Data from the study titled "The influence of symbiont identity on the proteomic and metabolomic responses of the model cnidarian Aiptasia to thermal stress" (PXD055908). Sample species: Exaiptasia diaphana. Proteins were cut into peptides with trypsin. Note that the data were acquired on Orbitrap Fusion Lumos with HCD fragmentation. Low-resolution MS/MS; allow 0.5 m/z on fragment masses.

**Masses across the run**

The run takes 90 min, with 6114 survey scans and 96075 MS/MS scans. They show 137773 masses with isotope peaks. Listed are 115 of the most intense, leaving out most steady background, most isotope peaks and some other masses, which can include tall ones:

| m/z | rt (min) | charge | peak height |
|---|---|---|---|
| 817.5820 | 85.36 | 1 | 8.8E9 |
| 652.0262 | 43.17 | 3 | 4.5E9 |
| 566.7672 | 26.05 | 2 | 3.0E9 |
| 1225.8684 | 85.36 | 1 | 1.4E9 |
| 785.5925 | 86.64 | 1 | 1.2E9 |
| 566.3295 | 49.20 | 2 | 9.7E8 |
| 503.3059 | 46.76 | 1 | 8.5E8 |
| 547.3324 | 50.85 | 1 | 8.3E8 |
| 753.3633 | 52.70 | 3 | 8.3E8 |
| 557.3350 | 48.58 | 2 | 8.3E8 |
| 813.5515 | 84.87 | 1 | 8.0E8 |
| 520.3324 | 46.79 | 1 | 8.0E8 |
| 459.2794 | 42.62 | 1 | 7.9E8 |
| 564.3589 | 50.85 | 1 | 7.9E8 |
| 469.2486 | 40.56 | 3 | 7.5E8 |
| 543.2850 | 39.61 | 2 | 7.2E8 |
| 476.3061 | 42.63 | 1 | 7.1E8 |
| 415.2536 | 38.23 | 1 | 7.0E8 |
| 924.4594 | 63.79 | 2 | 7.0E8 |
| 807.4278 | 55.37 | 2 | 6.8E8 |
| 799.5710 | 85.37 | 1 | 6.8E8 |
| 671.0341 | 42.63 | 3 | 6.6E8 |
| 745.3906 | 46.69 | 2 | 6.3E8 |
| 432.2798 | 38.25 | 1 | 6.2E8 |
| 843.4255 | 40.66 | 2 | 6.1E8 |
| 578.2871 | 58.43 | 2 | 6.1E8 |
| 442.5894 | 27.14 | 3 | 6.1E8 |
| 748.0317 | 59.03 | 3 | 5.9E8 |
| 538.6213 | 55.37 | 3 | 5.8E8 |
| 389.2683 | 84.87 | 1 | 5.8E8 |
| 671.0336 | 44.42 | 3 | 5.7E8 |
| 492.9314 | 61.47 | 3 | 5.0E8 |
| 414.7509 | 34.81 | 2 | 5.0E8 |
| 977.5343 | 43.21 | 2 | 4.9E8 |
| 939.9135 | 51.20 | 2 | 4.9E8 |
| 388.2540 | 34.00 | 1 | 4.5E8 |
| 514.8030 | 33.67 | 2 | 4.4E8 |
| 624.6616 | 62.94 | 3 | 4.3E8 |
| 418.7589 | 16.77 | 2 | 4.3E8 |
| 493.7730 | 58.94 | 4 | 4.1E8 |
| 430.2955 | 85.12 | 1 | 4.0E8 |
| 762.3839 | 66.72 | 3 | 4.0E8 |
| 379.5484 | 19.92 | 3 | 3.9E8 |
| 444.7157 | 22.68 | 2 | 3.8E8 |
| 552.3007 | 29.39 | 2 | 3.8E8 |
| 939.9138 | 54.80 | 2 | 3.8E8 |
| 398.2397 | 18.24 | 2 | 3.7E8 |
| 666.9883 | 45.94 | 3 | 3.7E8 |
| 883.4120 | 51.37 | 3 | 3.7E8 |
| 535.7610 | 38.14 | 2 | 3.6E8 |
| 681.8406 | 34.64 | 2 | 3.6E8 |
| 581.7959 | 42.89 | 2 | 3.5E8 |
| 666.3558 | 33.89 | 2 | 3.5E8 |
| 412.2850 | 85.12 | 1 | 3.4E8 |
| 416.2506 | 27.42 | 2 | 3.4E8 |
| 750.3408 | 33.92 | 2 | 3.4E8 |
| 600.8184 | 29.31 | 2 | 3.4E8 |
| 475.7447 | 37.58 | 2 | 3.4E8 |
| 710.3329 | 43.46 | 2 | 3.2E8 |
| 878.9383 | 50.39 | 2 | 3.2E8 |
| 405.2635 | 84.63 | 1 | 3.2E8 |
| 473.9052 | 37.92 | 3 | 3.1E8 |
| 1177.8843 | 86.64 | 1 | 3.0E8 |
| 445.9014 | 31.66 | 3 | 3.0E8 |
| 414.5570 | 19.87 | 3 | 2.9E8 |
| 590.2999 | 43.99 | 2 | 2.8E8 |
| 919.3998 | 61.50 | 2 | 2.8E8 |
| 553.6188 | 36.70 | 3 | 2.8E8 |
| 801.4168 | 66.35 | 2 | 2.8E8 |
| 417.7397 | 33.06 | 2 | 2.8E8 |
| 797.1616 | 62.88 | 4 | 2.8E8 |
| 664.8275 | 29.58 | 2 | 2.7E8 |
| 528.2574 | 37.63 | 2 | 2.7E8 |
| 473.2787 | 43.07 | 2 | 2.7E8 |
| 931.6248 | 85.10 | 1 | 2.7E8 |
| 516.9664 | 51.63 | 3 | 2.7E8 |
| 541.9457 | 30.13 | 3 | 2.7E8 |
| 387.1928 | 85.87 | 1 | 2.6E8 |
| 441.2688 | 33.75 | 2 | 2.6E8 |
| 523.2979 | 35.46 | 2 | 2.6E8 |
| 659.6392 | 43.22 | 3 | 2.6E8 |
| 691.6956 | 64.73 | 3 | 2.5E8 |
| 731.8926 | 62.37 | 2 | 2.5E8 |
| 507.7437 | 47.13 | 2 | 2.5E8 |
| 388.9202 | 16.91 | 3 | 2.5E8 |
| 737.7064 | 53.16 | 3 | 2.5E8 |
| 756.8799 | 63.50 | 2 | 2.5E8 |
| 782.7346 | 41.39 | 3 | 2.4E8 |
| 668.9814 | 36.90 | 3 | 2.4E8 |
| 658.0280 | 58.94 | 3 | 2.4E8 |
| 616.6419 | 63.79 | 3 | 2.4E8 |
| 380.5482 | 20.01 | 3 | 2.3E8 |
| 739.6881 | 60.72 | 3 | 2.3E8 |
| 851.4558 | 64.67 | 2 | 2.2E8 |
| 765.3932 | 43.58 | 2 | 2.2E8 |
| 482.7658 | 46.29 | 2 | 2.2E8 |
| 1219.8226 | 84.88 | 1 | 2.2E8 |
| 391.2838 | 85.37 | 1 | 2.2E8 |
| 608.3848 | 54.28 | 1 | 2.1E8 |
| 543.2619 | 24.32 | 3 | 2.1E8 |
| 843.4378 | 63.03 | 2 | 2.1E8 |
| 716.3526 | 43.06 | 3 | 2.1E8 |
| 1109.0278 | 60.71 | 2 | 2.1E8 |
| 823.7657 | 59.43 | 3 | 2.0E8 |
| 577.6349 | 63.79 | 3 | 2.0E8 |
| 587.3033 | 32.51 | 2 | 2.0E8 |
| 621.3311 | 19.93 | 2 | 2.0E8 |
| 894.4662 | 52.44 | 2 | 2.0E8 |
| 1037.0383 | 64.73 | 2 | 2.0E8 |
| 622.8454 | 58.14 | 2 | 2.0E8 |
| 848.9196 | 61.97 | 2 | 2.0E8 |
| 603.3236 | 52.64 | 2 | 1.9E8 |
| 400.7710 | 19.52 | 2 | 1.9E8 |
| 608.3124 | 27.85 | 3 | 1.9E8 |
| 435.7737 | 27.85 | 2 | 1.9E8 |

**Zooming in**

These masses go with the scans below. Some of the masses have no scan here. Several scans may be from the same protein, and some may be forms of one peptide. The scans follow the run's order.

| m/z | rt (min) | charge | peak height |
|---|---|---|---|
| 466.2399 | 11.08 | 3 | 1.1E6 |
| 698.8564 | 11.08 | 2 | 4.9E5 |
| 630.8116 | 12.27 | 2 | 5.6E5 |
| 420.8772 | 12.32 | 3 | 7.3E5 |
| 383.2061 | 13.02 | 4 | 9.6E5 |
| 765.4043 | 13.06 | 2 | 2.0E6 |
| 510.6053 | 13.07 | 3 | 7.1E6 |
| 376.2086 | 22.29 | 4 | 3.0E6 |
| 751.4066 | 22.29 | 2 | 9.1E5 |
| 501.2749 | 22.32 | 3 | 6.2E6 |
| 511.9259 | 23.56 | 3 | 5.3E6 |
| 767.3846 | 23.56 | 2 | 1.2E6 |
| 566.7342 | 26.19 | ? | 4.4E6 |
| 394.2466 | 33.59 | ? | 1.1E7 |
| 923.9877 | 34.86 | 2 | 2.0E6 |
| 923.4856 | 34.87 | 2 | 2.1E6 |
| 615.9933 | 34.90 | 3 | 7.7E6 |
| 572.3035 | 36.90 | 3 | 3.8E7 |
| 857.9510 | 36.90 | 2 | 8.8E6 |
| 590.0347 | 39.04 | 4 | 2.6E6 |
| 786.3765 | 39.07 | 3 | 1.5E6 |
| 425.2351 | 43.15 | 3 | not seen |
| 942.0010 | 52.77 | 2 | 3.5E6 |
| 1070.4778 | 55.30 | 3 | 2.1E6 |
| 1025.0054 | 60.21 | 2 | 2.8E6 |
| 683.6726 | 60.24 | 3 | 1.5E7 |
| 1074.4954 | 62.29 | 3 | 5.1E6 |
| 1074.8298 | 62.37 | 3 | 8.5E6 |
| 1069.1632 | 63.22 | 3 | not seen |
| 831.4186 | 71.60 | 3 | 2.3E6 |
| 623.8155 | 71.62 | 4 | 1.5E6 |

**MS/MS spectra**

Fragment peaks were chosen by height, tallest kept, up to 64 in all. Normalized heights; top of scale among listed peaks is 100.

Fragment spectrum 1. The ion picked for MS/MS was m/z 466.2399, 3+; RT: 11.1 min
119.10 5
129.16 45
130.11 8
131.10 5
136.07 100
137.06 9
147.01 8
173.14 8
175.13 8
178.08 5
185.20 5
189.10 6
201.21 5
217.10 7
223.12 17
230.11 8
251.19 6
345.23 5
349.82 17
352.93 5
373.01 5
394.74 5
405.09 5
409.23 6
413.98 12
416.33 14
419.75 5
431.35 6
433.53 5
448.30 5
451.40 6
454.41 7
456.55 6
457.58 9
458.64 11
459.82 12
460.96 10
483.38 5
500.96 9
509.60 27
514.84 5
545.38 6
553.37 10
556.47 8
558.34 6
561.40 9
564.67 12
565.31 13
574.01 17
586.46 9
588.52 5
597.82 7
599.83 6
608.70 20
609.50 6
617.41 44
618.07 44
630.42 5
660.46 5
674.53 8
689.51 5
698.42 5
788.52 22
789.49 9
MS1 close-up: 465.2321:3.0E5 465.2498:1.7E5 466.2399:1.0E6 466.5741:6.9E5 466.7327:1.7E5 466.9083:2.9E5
Proposed peptide: YSETKNEELRK (confidence 99%)
Protein: Uncharacterized protein (A0A913XQA7)
Labelled peaks: {"Imm-Y": 136.07, "y1-H2O": 129.16, "y10++": 617.41, "y8++": 509.60, "y6": 788.52, "a2": 223.12, "y9++": 574.01, "y3": 416.33, "y7++": 458.64, "y6 isotope": 789.49, "y5": 674.53, "y1": 147.01, "y4": 545.38, "b2": 251.19, "y6++": 394.74}

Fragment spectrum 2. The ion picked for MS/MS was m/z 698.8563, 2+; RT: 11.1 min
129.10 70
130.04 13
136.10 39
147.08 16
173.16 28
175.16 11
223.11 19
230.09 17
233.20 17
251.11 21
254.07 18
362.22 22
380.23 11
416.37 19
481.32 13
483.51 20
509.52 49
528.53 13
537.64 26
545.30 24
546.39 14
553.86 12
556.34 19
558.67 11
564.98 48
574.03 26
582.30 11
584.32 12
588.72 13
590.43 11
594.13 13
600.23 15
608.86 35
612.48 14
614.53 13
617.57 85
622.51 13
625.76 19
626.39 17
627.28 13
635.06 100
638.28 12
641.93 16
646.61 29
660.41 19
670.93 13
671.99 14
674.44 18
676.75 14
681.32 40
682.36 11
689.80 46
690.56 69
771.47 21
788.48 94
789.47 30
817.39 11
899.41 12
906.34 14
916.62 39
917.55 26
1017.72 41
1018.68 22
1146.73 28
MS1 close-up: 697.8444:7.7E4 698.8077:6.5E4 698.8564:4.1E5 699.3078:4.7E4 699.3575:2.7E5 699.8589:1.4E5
Same neutral mass as scan 1, at another charge and at about the same time. Recurring here: scan 1's y1, y3, y4, y5, y6, y8++, y9++ and y10++.
Proposed peptide: YSETKNEELRK (confidence 99%)
Protein: Uncharacterized protein (A0A913XQA7)
Labelled peaks: {"y6": 788.48, "y10++": 617.57, "y1-H2O": 129.10, "y8++": 509.52, "precursor-H2O++": 689.80, "y8": 1017.72, "y7": 916.62, "y6 isotope": 789.47, "y9": 1146.73, "y9++": 574.03, "y7 isotope": 917.55, "y4": 545.30, "b3-H2O": 362.22, "y8 isotope": 1018.68, "b2": 251.11, "y6-NH3": 771.47, "y3": 416.37, "a2": 223.11, "y5": 674.44, "b2-H2O": 233.20, "y1": 147.08, "b4": 481.32, "b3": 380.23}

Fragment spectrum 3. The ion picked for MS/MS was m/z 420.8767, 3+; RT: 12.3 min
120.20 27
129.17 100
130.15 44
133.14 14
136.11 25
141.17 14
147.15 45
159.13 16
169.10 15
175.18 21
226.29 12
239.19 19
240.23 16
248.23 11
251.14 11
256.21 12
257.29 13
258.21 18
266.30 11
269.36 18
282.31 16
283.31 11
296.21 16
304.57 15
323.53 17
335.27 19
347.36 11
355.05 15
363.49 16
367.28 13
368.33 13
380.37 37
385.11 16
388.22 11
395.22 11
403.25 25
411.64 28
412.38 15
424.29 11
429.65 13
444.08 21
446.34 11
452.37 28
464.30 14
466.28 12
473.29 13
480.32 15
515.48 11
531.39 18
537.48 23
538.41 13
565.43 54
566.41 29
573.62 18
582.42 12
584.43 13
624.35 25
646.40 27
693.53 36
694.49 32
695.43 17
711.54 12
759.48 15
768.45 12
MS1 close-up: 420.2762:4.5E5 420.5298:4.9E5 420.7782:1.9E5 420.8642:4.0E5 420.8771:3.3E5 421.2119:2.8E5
Proposed peptide: EGESVIDKNNR (confidence 99%)
Protein: Uncharacterized protein (A0A913XQA7)
Labelled peaks: {"y6++": 380.37, "y5": 646.40, "y3 or b4": 403.25, "y1": 175.18, "y4": 531.39, "a2": 159.13, "b2-H2O": 169.10, "y6": 759.48, "y8++": 473.29}

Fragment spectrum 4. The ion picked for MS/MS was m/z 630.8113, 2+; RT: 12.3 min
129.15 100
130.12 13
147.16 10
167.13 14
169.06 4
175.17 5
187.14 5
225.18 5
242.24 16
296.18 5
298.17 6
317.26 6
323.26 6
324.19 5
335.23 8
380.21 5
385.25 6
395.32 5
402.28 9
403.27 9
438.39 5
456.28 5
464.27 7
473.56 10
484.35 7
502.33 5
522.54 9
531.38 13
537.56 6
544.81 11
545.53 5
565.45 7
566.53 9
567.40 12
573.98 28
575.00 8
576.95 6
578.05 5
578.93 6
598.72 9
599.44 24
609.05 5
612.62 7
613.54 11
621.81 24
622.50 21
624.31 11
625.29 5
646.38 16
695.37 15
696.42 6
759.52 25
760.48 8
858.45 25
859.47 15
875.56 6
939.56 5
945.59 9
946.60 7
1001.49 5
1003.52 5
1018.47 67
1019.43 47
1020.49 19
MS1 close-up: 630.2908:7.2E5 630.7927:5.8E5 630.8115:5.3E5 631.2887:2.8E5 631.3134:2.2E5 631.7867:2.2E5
Same neutral mass as scan 3, at another charge and at about the same time. Recurring here: scan 3's y1, y4, y5, y6 and y8++.
Proposed peptide: EGESVIDKNNR (confidence 99%)
Protein: Uncharacterized protein (A0A913XQA7)
Labelled peaks: {"b8 or y7": 858.45, "y6": 759.52, "precursor-H2O++": 621.81, "y5": 646.38, "y4": 531.38, "y8++": 473.56, "y8": 945.59, "y10++": 566.53, "y3 or b4": 403.27, "y6 isotope": 760.48, "y8 isotope": 946.60, "b5-H2O": 484.35, "b3-H2O": 298.17, "y1": 175.17, "b5": 502.33, "b2": 187.14, "b2-H2O": 169.06}

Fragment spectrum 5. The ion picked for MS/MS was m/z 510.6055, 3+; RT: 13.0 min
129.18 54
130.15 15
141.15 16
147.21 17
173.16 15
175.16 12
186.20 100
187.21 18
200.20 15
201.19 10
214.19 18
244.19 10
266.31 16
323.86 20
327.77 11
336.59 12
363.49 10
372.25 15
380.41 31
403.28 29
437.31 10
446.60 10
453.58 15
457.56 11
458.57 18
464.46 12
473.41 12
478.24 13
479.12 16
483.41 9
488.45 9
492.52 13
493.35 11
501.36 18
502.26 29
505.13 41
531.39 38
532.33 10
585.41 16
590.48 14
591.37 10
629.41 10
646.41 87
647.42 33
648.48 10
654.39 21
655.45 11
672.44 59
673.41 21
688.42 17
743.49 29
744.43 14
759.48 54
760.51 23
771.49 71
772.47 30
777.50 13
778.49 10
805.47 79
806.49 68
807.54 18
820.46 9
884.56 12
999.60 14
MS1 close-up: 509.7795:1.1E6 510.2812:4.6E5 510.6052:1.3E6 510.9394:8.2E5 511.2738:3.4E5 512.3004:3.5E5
Compared with scan 3, this peptide measures about 269.19 Da heavier. The peaks in common include that scan's y1, y4, y5, y6, y6++ and y8++.
Proposed peptide: IREGESVIDKNNR (confidence 99%)
Protein: Uncharacterized protein (A0A913XQA7)
Labelled peaks: {"y5": 646.41, "b7": 771.49, "b6": 672.44, "y6": 759.48, "y4": 531.39, "y5 isotope": 647.42, "y6++": 380.41, "b7 isotope": 772.47, "y3": 403.28, "y6 isotope": 760.51, "b6-H2O": 654.39, "b6 isotope": 673.41, "y5++": 323.86, "b5": 585.41, "y4++": 266.31, "b3++": 200.20, "b9": 999.60, "y1": 175.16, "b8": 884.56, "y8++": 473.41, "b6-H2O isotope": 655.45, "b6-H2O++": 327.77, "y5-NH3": 629.41, "y4 isotope": 532.33}

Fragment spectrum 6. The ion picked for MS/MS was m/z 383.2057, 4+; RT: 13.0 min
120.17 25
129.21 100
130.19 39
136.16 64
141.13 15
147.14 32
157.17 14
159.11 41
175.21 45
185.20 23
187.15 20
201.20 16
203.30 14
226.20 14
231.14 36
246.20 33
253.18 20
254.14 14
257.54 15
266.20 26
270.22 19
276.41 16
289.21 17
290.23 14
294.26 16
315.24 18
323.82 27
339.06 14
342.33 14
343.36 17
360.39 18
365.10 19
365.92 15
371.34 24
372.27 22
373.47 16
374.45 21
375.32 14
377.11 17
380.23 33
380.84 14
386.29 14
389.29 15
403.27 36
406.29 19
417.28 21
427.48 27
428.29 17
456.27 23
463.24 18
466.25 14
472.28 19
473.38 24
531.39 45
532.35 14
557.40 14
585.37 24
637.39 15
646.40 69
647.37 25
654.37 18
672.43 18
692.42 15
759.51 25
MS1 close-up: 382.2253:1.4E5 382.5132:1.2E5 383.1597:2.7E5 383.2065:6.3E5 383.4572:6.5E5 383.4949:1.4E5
The same neutral mass as scan 5, at another charge and at about the same time. Recurring here: scan 5's b5, b6, y1, y3, y4, y5, y6 and y6++.
Proposed peptide: IREGESVIDKNNR (confidence 99%)
Protein: Uncharacterized protein (A0A913XQA7)
Labelled peaks: {"y5": 646.40, "y1": 175.21, "y4": 531.39, "y3": 403.27, "y6++": 380.23, "y6": 759.51, "y5 isotope": 647.37, "b5": 585.37, "b4": 456.27, "b2": 270.22, "b6-H2O": 654.37, "b6": 672.43, "y2": 289.21, "y4 isotope": 532.35, "b7++ or y3-NH3": 386.29, "a5 or y10-H2O++": 557.40, "y1-H2O": 157.17}

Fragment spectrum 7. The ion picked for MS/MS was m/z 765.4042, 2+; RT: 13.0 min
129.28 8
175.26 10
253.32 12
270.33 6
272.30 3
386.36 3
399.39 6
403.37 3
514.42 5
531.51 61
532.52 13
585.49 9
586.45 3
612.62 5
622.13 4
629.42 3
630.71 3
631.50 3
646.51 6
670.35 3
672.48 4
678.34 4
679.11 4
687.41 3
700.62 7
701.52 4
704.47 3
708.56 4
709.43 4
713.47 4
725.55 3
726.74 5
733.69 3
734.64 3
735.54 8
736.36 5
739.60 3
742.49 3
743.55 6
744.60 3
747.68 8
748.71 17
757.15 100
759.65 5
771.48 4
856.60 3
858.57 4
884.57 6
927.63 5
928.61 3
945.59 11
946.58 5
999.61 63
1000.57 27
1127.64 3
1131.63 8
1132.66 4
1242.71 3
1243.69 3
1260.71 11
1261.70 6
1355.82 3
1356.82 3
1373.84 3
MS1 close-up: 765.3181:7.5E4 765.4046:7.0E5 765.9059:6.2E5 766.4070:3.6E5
The same neutral mass as scan 6, in a different charge state and at about the same time. Shared peaks include scan 6's b2, b5, b6, y1, y3, y4, y5 and y6.
Proposed peptide: IREGESVIDKNNR (confidence 99%)
Protein: Uncharacterized protein (A0A913XQA7)
Labelled peaks: {"b9": 999.61, "y4": 531.51, "b9 isotope": 1000.57, "y4 isotope": 532.52, "b2-NH3": 253.32, "y8": 945.59, "y11": 1260.71, "y1": 175.26, "b5": 585.49, "y10": 1131.63, "y5": 646.51, "b3": 399.39, "a7": 743.55, "y11 isotope": 1261.70, "b2": 270.33, "b8": 884.57, "y6": 759.65, "y4-NH3": 514.42, "y8 isotope": 946.58, "y8-H2O": 927.63, "b7": 771.48, "y10 isotope": 1132.66, "y7": 858.57, "b6": 672.48, "b10": 1127.64, "a8": 856.60, "y3": 403.37, "y2-NH3": 272.30, "y5-NH3": 629.42, "y11-H2O": 1242.71, "b12": 1355.82, "y6-NH3": 742.49, "b12 isotope": 1356.82, "b5 isotope": 586.45}

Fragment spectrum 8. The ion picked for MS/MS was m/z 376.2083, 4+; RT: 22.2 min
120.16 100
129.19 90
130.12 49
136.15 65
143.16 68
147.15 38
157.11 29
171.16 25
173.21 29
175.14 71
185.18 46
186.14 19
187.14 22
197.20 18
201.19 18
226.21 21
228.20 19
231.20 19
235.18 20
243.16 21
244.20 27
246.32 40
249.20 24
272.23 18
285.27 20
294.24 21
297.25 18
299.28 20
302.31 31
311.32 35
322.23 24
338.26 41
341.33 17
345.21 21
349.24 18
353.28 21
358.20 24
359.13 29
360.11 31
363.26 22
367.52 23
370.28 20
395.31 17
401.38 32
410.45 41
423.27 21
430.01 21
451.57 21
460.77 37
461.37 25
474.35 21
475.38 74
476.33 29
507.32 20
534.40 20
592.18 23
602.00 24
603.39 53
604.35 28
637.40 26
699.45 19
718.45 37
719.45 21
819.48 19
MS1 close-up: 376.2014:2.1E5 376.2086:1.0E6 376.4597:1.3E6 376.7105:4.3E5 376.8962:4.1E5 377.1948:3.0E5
Proposed peptide: LAVQGLTTDKHYR (confidence 99%)
Protein: Uncharacterized protein (A0A913XQA7)
Labelled peaks: {"y3": 475.38, "y1": 175.14, "Imm-Y": 136.15, "y4": 603.39, "b2": 185.18, "y6++": 410.45, "y2": 338.26, "y5": 718.45, "y7++": 460.77, "y4++": 302.31, "y3 isotope": 476.33, "a2 or y1-H2O": 157.11, "y5 isotope": 719.45, "y6": 819.48, "b4-NH3": 395.31}

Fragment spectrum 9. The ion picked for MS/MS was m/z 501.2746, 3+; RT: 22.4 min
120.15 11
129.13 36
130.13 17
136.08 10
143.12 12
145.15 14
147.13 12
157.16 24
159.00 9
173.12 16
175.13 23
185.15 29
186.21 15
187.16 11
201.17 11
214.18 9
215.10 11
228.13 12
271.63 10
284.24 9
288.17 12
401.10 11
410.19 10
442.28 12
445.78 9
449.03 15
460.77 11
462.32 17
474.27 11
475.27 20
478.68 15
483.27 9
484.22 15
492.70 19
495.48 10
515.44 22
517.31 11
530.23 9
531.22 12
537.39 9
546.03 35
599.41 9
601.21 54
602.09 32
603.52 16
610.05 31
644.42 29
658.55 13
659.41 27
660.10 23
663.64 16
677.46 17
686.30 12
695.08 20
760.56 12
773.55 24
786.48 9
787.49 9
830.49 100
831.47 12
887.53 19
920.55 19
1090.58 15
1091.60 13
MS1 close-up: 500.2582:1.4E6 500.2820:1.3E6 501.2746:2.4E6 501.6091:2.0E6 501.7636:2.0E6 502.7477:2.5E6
The same neutral mass as scan 8, at another charge and at about the same time. Recurring here: that scan's b2, y1, y3, y6++ and y7++.
Proposed peptide: LAVQGLTTDKHYR (confidence 99%)
Protein: Uncharacterized protein (A0A913XQA7)
Labelled peaks: {"y9++": 546.03, "y10++": 610.05, "b2": 185.15, "y11++": 659.41, "a2 or y1-H2O": 157.16, "y1": 175.13, "y12++": 695.08, "y3": 475.27, "y7": 920.55, "y9": 1090.58, "y9 isotope": 1091.60, "y7++": 460.77, "y8++": 517.31, "precursor-H2O+++": 495.48, "y6++": 410.19, "Imm-Y": 136.08, "b3": 284.24}

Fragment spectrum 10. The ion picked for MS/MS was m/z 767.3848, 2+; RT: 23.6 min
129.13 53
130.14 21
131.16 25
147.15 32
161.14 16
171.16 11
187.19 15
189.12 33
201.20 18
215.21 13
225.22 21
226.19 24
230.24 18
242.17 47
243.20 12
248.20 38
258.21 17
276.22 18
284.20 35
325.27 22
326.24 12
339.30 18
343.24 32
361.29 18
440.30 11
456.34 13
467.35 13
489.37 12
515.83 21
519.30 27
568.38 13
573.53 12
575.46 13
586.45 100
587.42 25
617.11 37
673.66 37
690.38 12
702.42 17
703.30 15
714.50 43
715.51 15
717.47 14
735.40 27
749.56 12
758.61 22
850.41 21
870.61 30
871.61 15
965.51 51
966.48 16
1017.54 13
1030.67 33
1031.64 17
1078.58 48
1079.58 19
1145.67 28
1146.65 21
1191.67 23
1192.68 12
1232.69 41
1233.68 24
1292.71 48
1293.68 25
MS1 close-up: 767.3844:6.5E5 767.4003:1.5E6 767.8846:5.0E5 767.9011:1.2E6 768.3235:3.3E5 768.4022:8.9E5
Proposed peptide: IQTLIDDSEKDEK (confidence 99%)
Protein: Uncharacterized protein (A0A913XQA7)
Labelled peaks: {"y1-H2O": 129.13, "y8": 965.51, "y11": 1292.71, "y9": 1078.58, "b2": 242.17, "b3": 343.24, "y1": 147.15, "y4": 519.30, "y6": 735.40, "y11 isotope": 1293.68, "y10": 1191.67, "precursor-H2O++": 758.61, "b3-H2O": 325.27, "b2-NH3": 225.22, "y7": 850.41, "y9 isotope": 1079.58, "y2": 276.22, "y2-H2O": 258.21, "y8 isotope": 966.48, "b4": 456.34, "y10 isotope": 1192.68}

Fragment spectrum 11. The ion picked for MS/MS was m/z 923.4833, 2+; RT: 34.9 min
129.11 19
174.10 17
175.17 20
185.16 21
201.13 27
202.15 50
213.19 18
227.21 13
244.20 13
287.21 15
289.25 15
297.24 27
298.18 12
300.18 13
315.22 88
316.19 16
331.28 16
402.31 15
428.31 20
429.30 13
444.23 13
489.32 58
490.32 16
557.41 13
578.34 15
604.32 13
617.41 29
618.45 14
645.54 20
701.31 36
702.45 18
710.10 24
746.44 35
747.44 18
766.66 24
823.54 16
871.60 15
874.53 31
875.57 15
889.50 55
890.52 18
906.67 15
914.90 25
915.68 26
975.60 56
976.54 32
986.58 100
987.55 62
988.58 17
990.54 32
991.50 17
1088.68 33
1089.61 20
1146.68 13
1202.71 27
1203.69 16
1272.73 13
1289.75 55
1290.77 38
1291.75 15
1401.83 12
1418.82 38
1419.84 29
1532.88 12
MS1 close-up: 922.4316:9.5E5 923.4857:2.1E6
Proposed peptide: NSLLESNLTKENTINR (confidence 99%)
Protein: Uncharacterized protein (A0A913XQA7)
Labelled peaks: {"b3": 315.22, "y8": 975.60, "y11": 1289.75, "b2": 202.15, "y11 isotope": 1290.77, "y12": 1418.82, "y6": 746.44, "y9": 1088.68, "y8 isotope": 976.54, "y7": 874.53, "y12 isotope": 1419.84, "y5": 617.41, "b3-H2O": 297.24, "y10": 1202.71, "y13++": 766.66, "y12++": 710.10, "b2-NH3": 185.16, "y9 isotope": 1089.61, "y11++": 645.54, "b4": 428.31, "y1": 175.17, "y6 isotope": 747.44, "a2": 174.10, "y10 isotope": 1203.69, "b8": 871.60, "a3": 287.21, "y3": 402.31, "y7 isotope": 875.57, "y2": 289.25, "y5 isotope": 618.45, "b5": 557.41, "y11-NH3": 1272.73, "y12-NH3": 1401.83}

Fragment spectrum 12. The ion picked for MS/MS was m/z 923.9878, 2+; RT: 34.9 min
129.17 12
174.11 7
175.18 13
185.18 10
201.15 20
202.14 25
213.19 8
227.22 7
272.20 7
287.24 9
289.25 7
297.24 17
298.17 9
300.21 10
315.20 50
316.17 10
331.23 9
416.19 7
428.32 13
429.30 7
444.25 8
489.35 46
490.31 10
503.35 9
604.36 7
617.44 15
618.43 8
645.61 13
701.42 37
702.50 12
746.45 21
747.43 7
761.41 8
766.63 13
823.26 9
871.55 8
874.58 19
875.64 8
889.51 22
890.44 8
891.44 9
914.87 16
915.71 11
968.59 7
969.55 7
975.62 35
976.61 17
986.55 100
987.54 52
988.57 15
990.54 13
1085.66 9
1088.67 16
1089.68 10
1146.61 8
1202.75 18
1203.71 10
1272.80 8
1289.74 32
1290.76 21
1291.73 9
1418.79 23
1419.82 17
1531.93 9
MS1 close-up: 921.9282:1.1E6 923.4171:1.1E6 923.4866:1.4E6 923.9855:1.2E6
Proposed peptide: NSLLESNLTKENTINR selected as M+1 (confidence 99%)
Protein: Uncharacterized protein (A0A913XQA7)
Labelled peaks: {"b3": 315.20, "y8": 975.62, "y11": 1289.74, "b2": 202.14, "y12": 1418.79, "y6": 746.45, "y11 isotope": 1290.76, "y7": 874.58, "y10": 1202.75, "y8 isotope": 976.61, "b3-H2O": 297.24, "y12 isotope": 1419.82, "y9": 1088.67, "precursor-H2O++": 914.87, "y5": 617.44, "y1": 175.18, "y11++": 645.61, "b4": 428.32, "y13++": 766.63, "y9 isotope": 1089.68, "b2-NH3": 185.18, "y10 isotope": 1203.71, "y14++": 823.26, "y13": 1531.93, "a3": 287.24, "y4": 503.35, "y7 isotope": 875.64, "y5 isotope": 618.43, "b8": 871.55, "y11-NH3": 1272.80, "y6 isotope": 747.43, "y2": 289.25, "y2-NH3": 272.20, "a2": 174.11}

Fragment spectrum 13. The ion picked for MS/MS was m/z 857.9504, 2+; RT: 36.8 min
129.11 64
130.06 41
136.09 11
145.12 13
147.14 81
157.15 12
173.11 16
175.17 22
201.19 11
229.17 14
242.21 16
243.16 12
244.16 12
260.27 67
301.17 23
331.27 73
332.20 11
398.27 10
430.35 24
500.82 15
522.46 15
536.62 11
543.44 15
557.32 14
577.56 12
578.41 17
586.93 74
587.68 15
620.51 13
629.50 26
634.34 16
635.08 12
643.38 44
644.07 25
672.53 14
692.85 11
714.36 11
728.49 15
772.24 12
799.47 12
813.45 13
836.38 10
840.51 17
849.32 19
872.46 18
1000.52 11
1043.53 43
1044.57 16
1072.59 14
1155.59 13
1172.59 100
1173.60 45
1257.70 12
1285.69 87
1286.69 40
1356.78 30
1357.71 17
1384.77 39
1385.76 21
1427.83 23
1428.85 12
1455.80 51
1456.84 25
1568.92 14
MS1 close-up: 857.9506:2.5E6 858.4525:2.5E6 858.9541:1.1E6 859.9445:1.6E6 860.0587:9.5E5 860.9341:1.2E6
Proposed peptide: TAQLNDREDELVALK (confidence 99%)
Protein: Uncharacterized protein (A0A913XQA7)
Labelled peaks: {"b10": 1172.59, "b11": 1285.69, "y1": 147.14, "b10++": 586.93, "y3": 331.27, "y2": 260.27, "y1-H2O": 129.11, "b13": 1455.80, "b10 isotope": 1173.60, "b6": 643.38, "b9": 1043.53, "b11 isotope": 1286.69, "b12": 1384.77, "a12": 1356.78, "b13 isotope": 1456.84, "y4": 430.35, "b3": 301.17, "b12 isotope": 1385.76, "precursor-H2O++": 849.32, "b2": 173.11, "y2-H2O": 242.21, "b9 isotope": 1044.57, "b13++": 728.49, "b9++": 522.46, "y5": 543.44, "b14": 1568.92, "y6": 672.53, "y9": 1072.59, "a2": 145.12, "b10-NH3": 1155.59, "a11": 1257.70, "b7": 799.47, "y13++": 772.24, "b12++": 692.85}

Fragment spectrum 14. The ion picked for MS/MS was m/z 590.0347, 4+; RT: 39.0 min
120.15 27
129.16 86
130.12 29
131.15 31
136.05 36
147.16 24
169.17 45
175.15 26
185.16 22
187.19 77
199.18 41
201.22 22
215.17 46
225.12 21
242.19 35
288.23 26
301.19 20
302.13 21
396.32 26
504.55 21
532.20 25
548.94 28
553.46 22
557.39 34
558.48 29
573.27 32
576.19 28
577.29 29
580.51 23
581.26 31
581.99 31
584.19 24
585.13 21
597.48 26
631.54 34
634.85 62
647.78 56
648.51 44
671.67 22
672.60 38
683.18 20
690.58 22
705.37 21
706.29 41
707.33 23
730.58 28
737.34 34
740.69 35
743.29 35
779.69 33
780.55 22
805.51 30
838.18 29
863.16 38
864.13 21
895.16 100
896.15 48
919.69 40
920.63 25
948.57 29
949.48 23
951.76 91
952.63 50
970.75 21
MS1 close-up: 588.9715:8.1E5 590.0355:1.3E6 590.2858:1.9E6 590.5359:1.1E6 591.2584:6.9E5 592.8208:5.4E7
Proposed peptide: IQTLIDDSEKDEKYM(ox)DELR (confidence 99%)
Protein: Uncharacterized protein (A0A913XQA7)
Labelled peaks: {"y14++": 895.16, "y15++": 951.76, "y15+++": 634.85, "b16+++": 647.78, "y17+++": 706.29, "Imm-Y": 136.05, "b2": 242.19, "y12++": 779.69, "y1": 175.15, "y2": 288.23, "y4": 532.20, "y10++": 671.67, "b2-NH3": 225.12, "b16++ or y7": 970.75}

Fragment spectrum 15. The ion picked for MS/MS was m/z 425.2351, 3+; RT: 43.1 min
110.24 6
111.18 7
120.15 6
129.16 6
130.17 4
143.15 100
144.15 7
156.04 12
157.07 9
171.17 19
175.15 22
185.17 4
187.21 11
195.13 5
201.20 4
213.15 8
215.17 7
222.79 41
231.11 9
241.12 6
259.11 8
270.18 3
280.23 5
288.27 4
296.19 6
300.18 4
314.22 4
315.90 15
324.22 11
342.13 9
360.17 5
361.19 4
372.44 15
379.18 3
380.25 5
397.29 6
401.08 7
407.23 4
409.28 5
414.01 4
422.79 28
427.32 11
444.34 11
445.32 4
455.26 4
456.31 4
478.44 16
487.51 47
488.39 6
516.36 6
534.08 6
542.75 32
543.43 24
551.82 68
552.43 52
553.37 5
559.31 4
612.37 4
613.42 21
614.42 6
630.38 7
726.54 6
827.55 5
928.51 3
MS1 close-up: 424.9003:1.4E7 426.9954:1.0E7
Proposed peptide: GLEETIADLRR selected as M+1 (confidence 99%)
Protein: Uncharacterized protein (A0A913XQA7)
Labelled peaks: {"a2": 143.15, "y9++": 551.82, "y8++": 487.51, "y3++": 222.79, "y7++": 422.79, "y1": 175.15, "y5-NH3": 613.42, "b2": 171.17, "y8-H2O++": 478.44, "y5++": 315.90, "y6++": 372.44, "y3": 444.34, "y3-NH3": 427.32, "y5": 630.38, "y5-NH3 isotope": 614.42, "y3 isotope": 445.32, "b3": 300.18, "y4": 559.31}

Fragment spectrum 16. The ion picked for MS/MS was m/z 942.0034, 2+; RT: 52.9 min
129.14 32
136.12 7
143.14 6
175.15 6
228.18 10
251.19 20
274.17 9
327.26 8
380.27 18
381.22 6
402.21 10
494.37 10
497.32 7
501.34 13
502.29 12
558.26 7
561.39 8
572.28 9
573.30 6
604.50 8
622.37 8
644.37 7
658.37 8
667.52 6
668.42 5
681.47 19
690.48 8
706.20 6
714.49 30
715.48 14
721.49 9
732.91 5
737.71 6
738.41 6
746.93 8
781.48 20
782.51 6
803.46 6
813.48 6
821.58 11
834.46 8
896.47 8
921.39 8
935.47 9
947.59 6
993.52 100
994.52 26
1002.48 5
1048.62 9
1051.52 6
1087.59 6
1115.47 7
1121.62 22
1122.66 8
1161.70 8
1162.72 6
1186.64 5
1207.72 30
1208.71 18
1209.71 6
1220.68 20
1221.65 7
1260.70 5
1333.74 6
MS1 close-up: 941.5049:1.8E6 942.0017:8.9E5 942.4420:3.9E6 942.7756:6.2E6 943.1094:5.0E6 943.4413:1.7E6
Proposed peptide: LHELEVLLNSSNDSIAK selected as M+1 (confidence 99%)
Protein: Uncharacterized protein (A0A913XQA7)
Labelled peaks: {"y1-H2O": 129.14, "a11": 1207.72, "b2": 251.19, "b3": 380.27, "y8": 821.58, "y10": 1048.62, "b6": 721.49, "y9": 935.47, "y11": 1161.70, "b7": 834.46, "b5": 622.37, "b5-H2O": 604.50, "y8-H2O": 803.46, "y11 isotope": 1162.72, "b8": 947.59, "b3 isotope": 381.22, "b13++": 732.91, "y12": 1260.70}

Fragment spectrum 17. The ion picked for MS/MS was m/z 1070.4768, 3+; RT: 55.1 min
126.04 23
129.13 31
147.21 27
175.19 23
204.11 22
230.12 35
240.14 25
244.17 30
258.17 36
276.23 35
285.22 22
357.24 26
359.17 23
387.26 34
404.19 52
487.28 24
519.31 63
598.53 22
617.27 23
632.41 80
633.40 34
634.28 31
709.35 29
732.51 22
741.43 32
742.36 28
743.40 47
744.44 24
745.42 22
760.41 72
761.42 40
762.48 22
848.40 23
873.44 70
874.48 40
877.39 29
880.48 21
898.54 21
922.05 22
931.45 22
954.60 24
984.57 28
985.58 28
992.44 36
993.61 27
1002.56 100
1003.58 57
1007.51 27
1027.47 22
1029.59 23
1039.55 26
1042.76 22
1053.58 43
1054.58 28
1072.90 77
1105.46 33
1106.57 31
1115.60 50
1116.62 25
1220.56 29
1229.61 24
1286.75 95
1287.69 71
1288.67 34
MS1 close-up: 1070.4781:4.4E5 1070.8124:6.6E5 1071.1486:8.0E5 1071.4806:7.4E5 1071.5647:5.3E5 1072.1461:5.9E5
Proposed peptide: DNEQM(ox)KDDLDNM(ox)QSNLGNIEIQLDQEK (confidence 99%)
Protein: Uncharacterized protein (A0A913XQA7)
Labelled peaks: {"y8": 1002.56, "y11": 1286.75, "y5": 632.41, "y6": 760.41, "y11 isotope": 1287.69, "y7": 873.44, "y4": 519.31, "y8 isotope": 1003.58, "y3": 404.19, "y9": 1115.60, "y7 isotope": 874.48, "y6 isotope": 761.42, "b8": 992.44, "b2": 230.12, "y2": 276.23, "y5 isotope": 633.40, "y3-NH3": 387.26, "b9": 1105.46, "b12++": 741.43, "y1-H2O": 129.13, "b4++": 244.17, "b10": 1220.56, "b7": 877.39, "y8-H2O": 984.57, "b8 isotope": 993.61, "y1": 147.21, "y9 isotope": 1116.62, "b4": 487.28, "y10": 1229.61, "b3": 359.17, "b5-NH3": 617.27}

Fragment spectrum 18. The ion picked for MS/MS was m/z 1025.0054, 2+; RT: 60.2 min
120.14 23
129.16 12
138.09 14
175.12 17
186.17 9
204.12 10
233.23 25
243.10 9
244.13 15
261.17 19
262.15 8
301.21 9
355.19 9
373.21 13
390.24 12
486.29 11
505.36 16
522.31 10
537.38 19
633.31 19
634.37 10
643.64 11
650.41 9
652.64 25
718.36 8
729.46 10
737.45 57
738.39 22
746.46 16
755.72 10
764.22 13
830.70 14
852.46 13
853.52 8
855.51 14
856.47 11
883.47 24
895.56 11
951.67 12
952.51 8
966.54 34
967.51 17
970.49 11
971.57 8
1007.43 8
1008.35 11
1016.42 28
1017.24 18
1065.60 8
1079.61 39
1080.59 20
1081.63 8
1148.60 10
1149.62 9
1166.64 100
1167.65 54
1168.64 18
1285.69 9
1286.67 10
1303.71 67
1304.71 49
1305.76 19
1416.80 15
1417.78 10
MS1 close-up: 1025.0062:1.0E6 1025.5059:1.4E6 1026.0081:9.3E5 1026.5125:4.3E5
Proposed peptide: FLEDQLHSLNDSLSFQR (confidence 99%)
Protein: Uncharacterized protein (A0A913XQA7)
Labelled peaks: {"y10": 1166.64, "y11": 1303.71, "y6": 737.45, "y10 isotope": 1167.65, "y11 isotope": 1304.71, "y9": 1079.61, "y8": 966.54, "a2": 233.23, "y11++": 652.64, "b7": 883.47, "y6 isotope": 738.39, "y9 isotope": 1080.59, "b5": 633.31, "y4": 537.38, "b2": 261.17, "y8 isotope": 967.51, "y1": 175.12, "b6": 746.46, "b4": 505.36, "y12": 1416.80, "y14++": 830.70, "a7": 855.51, "y7": 852.46, "b3": 390.24, "y16++": 951.67, "b8": 970.49, "b6-NH3": 729.46, "y12 isotope": 1417.78, "y11-NH3": 1286.67, "y10-H2O": 1148.60, "b5 isotope": 634.37, "y11-H2O": 1285.69, "y5": 650.41, "b9-H2O": 1065.60, "a6": 718.36, "y7 isotope": 853.52, "b8 isotope": 971.57}

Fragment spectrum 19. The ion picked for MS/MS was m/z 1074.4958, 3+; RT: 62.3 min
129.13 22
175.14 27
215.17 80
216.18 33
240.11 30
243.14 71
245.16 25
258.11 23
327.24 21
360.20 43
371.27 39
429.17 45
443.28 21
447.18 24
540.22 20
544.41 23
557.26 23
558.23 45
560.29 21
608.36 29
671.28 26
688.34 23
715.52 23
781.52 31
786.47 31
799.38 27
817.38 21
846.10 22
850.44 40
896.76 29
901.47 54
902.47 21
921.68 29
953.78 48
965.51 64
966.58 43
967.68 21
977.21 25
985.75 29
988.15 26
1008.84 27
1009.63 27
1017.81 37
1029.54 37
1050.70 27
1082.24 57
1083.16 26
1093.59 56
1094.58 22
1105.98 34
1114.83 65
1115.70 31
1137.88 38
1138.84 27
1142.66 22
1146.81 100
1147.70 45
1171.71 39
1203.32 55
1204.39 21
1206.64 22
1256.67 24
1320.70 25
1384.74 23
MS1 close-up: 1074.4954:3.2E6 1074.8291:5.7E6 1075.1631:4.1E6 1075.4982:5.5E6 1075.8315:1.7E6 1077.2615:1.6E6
Proposed peptide: LEQSDDEIEEQNTEIQNLKDELTM(ox)GQR (confidence 99%)
Protein: Uncharacterized protein (A0A913XQA7)
Labelled peaks: {"y19++": 1146.81, "a2": 215.17, "b2": 243.14, "y8": 965.51, "y18++": 1082.24, "y9": 1093.59, "y20++": 1203.32, "y16++": 953.78, "y3": 360.20, "y8 isotope": 966.58, "y7": 850.44, "b3": 371.27, "y17++": 1017.81, "y13++": 781.52, "y15++": 896.76, "y5": 608.36, "y1": 175.14, "b7-H2O": 799.38, "b6-NH3": 671.28, "y11": 1320.70, "b6": 688.34, "y9 isotope": 1094.58, "y10": 1206.64, "y14++": 846.10, "b7": 817.38}

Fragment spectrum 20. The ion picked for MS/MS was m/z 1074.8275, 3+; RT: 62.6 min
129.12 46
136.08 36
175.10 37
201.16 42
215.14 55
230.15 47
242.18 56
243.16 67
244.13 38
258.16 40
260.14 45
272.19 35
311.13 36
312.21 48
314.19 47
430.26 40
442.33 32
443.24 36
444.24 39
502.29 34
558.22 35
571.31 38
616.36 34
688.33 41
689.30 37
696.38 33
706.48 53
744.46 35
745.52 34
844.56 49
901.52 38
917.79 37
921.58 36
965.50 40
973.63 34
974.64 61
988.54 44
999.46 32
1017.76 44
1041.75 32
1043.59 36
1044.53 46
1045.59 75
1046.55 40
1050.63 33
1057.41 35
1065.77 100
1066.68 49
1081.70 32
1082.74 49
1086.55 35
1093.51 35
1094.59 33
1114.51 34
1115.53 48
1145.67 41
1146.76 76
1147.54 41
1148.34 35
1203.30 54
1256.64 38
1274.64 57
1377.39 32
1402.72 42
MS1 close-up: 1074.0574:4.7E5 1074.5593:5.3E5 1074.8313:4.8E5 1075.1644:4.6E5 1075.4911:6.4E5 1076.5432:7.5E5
Proposed peptide: LEQSDDEIEEQNTEIQNLKDELTM(ox)GQR selected as M+1 (confidence 50%)
Protein: Uncharacterized protein (A0A913XQA7), if the peptide is right
Labelled peaks: {"y19++": 1146.76, "b2": 243.16, "a2": 215.14, "y20++": 1203.30, "y17++": 1017.76, "b6": 688.33, "y8": 965.50, "y1": 175.10, "y9": 1093.51}

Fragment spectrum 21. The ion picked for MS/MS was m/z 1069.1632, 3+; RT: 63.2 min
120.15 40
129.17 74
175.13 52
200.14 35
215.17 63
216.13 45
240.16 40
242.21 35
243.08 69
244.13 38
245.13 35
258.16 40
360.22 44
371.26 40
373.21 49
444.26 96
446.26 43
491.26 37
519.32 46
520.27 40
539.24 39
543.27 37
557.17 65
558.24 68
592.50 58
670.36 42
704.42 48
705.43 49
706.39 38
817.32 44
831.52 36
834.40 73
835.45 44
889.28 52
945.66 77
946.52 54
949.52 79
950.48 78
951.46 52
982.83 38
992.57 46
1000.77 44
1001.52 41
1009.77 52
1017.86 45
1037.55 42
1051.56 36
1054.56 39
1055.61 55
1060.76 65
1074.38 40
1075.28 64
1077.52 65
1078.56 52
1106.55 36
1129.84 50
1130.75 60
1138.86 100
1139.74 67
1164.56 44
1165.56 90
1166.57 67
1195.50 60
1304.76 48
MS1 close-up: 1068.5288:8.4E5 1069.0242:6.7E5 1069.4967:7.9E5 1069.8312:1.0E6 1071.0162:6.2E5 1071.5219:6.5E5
Relative to scan 19, the neutral mass is about 16.00 Da lighter. Shared peaks include scan 19's b2, b3, b7, y1 and y3. Shifted by that mass, divided by the ion's charge: scan 19's y7 to 834.40, y8 to 949.52, y9 to 1077.52, y11 to 1304.76, y16++ to 945.66.
Proposed peptide: LEQSDDEIEEQNTEIQNLKDELTMGQR (confidence 99%)
Protein: Uncharacterized protein (A0A913XQA7)
Labelled peaks: {"y19++": 1138.86, "y8": 949.52, "y16++": 945.66, "y7": 834.40, "b2": 243.08, "y9": 1077.52, "a2": 215.17, "y20++": 1195.50, "y17++": 1009.77, "y9 isotope": 1078.56, "y1": 175.13, "y6": 705.43, "y11": 1304.76, "y7 isotope": 835.45, "b7": 817.32, "y3": 360.22, "b3": 371.26, "y4": 491.26}

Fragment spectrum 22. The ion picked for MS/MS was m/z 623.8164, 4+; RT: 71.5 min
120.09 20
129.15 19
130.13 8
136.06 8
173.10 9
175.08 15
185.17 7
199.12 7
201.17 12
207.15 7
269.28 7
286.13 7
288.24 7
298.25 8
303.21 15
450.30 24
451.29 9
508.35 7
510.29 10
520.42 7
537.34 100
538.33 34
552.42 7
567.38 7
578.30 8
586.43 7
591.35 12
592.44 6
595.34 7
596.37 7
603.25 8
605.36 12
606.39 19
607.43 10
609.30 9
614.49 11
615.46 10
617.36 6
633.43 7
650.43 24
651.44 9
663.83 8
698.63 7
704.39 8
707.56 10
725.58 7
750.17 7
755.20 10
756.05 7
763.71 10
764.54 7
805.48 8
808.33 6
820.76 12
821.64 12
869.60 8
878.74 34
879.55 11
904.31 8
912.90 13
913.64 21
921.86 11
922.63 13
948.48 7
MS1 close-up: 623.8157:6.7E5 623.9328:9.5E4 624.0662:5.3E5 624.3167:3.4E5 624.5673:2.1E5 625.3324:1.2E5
Compared with scan 18, the neutral mass is about 443.24 Da heavier. Shared peaks include that scan's y4 and y5. Shifted by that mass: that scan's b2 to 704.39 (b6 here).
Proposed peptide: DSLKFLEDQLHSLNDSLSFQR (confidence 99%)
Protein: Uncharacterized protein (A0A913XQA7)
Labelled peaks: {"y4": 537.34, "y4 isotope": 538.33, "b15++": 878.74, "y5": 650.43, "y3": 450.30, "Imm-F": 120.09, "y1 or a2": 175.08, "y2": 303.21, "b5": 591.35, "b16++": 921.86, "b12++": 707.56, "y5 isotope": 651.44, "y3 isotope": 451.29, "b6": 704.39, "b3-H2O": 298.25, "b15-H2O++": 869.60, "b11++": 663.83, "a7": 805.48, "b2-H2O": 185.17, "a3": 288.24, "y4++": 269.28, "y5-NH3": 633.43, "b10++": 595.34, "b5 isotope": 592.44}

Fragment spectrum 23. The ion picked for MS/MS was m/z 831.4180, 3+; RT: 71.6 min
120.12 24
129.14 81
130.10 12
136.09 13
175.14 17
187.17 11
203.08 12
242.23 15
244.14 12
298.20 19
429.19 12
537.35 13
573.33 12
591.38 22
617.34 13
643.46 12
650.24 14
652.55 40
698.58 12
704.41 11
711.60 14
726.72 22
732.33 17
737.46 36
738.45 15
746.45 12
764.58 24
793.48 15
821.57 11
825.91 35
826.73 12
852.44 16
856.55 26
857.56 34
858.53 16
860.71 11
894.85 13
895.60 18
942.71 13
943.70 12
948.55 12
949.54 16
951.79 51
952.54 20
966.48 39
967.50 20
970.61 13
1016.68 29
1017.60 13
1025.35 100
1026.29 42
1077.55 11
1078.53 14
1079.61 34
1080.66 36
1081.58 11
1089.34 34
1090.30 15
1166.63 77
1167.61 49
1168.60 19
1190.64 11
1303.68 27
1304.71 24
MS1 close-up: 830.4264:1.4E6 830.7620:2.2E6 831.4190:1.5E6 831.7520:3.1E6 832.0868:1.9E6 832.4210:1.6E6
Same neutral mass as scan 22, at another charge and at about the same time. The peaks in common include scan 22's b5, b6 and y4.
Proposed peptide: DSLKFLEDQLHSLNDSLSFQR (confidence 99%)
Protein: Uncharacterized protein (A0A913XQA7)
Labelled peaks: {"y17++": 1025.35, "y10": 1166.63, "y16++": 951.79, "y10 isotope": 1167.61, "y11++": 652.55, "y8": 966.48, "y6": 737.46, "y9": 1079.61, "y18++": 1089.34, "y11": 1303.68, "Imm-F": 120.12, "y11 isotope": 1304.71, "y18+++": 726.72, "b5": 591.38, "y8 isotope": 967.50, "b3-H2O": 298.20, "y1": 175.14, "y7": 852.44, "y6 isotope": 738.45, "y15++": 894.85, "y4": 537.35, "y16-H2O++": 942.71, "b8": 948.55, "b2": 203.08, "y11-H2O++": 643.46, "b12-H2O++": 698.58, "b5-H2O": 573.33, "b6": 704.41}

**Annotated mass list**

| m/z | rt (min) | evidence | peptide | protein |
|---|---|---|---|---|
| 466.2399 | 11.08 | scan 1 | YSETKNEELRK | Uncharacterized protein (A0A913XQA7) |
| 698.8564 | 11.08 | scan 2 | YSETKNEELRK | Uncharacterized protein (A0A913XQA7) |
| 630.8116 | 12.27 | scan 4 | EGESVIDKNNR | Uncharacterized protein (A0A913XQA7) |
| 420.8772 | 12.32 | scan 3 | EGESVIDKNNR | Uncharacterized protein (A0A913XQA7) |
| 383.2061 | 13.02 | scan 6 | IREGESVIDKNNR | Uncharacterized protein (A0A913XQA7) |
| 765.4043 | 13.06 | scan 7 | IREGESVIDKNNR | Uncharacterized protein (A0A913XQA7) |
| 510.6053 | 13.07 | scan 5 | IREGESVIDKNNR | Uncharacterized protein (A0A913XQA7) |
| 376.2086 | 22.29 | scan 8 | LAVQGLTTDKHYR | Uncharacterized protein (A0A913XQA7) |
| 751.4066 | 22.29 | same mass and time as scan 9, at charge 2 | LAVQGLTTDKHYR | Uncharacterized protein (A0A913XQA7) |
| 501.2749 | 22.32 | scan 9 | LAVQGLTTDKHYR | Uncharacterized protein (A0A913XQA7) |
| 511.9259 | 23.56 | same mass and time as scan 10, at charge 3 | IQTLIDDSEKDEK | Uncharacterized protein (A0A913XQA7) |
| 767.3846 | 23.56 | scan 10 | IQTLIDDSEKDEK | Uncharacterized protein (A0A913XQA7) |
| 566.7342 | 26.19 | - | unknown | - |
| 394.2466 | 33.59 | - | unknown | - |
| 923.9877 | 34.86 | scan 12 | NSLLESNLTKENTINR selected as M+1 | Uncharacterized protein (A0A913XQA7) |
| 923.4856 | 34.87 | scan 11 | NSLLESNLTKENTINR | Uncharacterized protein (A0A913XQA7) |
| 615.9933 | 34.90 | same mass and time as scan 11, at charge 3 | NSLLESNLTKENTINR | Uncharacterized protein (A0A913XQA7) |
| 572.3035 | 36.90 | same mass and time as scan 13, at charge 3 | TAQLNDREDELVALK | Uncharacterized protein (A0A913XQA7) |
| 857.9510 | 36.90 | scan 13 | TAQLNDREDELVALK | Uncharacterized protein (A0A913XQA7) |
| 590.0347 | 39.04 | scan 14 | IQTLIDDSEKDEKYM(ox)DELR | Uncharacterized protein (A0A913XQA7) |
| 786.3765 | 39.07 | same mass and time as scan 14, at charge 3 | IQTLIDDSEKDEKYM(ox)DELR | Uncharacterized protein (A0A913XQA7) |
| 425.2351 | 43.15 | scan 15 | GLEETIADLRR selected as M+1 | Uncharacterized protein (A0A913XQA7) |
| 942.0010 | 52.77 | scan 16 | LHELEVLLNSSNDSIAK selected as M+1 | Uncharacterized protein (A0A913XQA7) |
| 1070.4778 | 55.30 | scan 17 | DNEQM(ox)KDDLDNM(ox)QSNLGNIEIQLDQEK | Uncharacterized protein (A0A913XQA7) |
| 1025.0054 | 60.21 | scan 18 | FLEDQLHSLNDSLSFQR | Uncharacterized protein (A0A913XQA7) |
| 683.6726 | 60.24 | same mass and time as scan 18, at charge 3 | FLEDQLHSLNDSLSFQR | Uncharacterized protein (A0A913XQA7) |
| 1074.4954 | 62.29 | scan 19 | LEQSDDEIEEQNTEIQNLKDELTM(ox)GQR | Uncharacterized protein (A0A913XQA7) |
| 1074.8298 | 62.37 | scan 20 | LEQSDDEIEEQNTEIQNLKDELTM(ox)GQR selected as M+1 (uncertain) | Uncharacterized protein (A0A913XQA7), if the peptide is right |
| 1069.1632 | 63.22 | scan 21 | LEQSDDEIEEQNTEIQNLKDELTMGQR | Uncharacterized protein (A0A913XQA7) |
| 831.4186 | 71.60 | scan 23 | DSLKFLEDQLHSLNDSLSFQR | Uncharacterized protein (A0A913XQA7) |
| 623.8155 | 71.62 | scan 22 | DSLKFLEDQLHSLNDSLSFQR | Uncharacterized protein (A0A913XQA7) |

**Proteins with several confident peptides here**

- Scans 1, 2, 3, 4, 5, 6, 7, 8, 9, 10, 11, 12, 13, 14, 15, 16, 17, 18, 19, 21, 22 and 23: 14 peptides of Uncharacterized protein (A0A913XQA7). These scans cover residues 1169-1181, 1190-1210, 1221-1236, 1276-1302, 1311-1329, 1334-1344, 1396-1408, 1429-1439, 1461-1487, 1501-1515 and 1518-1534 of its 2799 residues. Scan 20 may belong here too.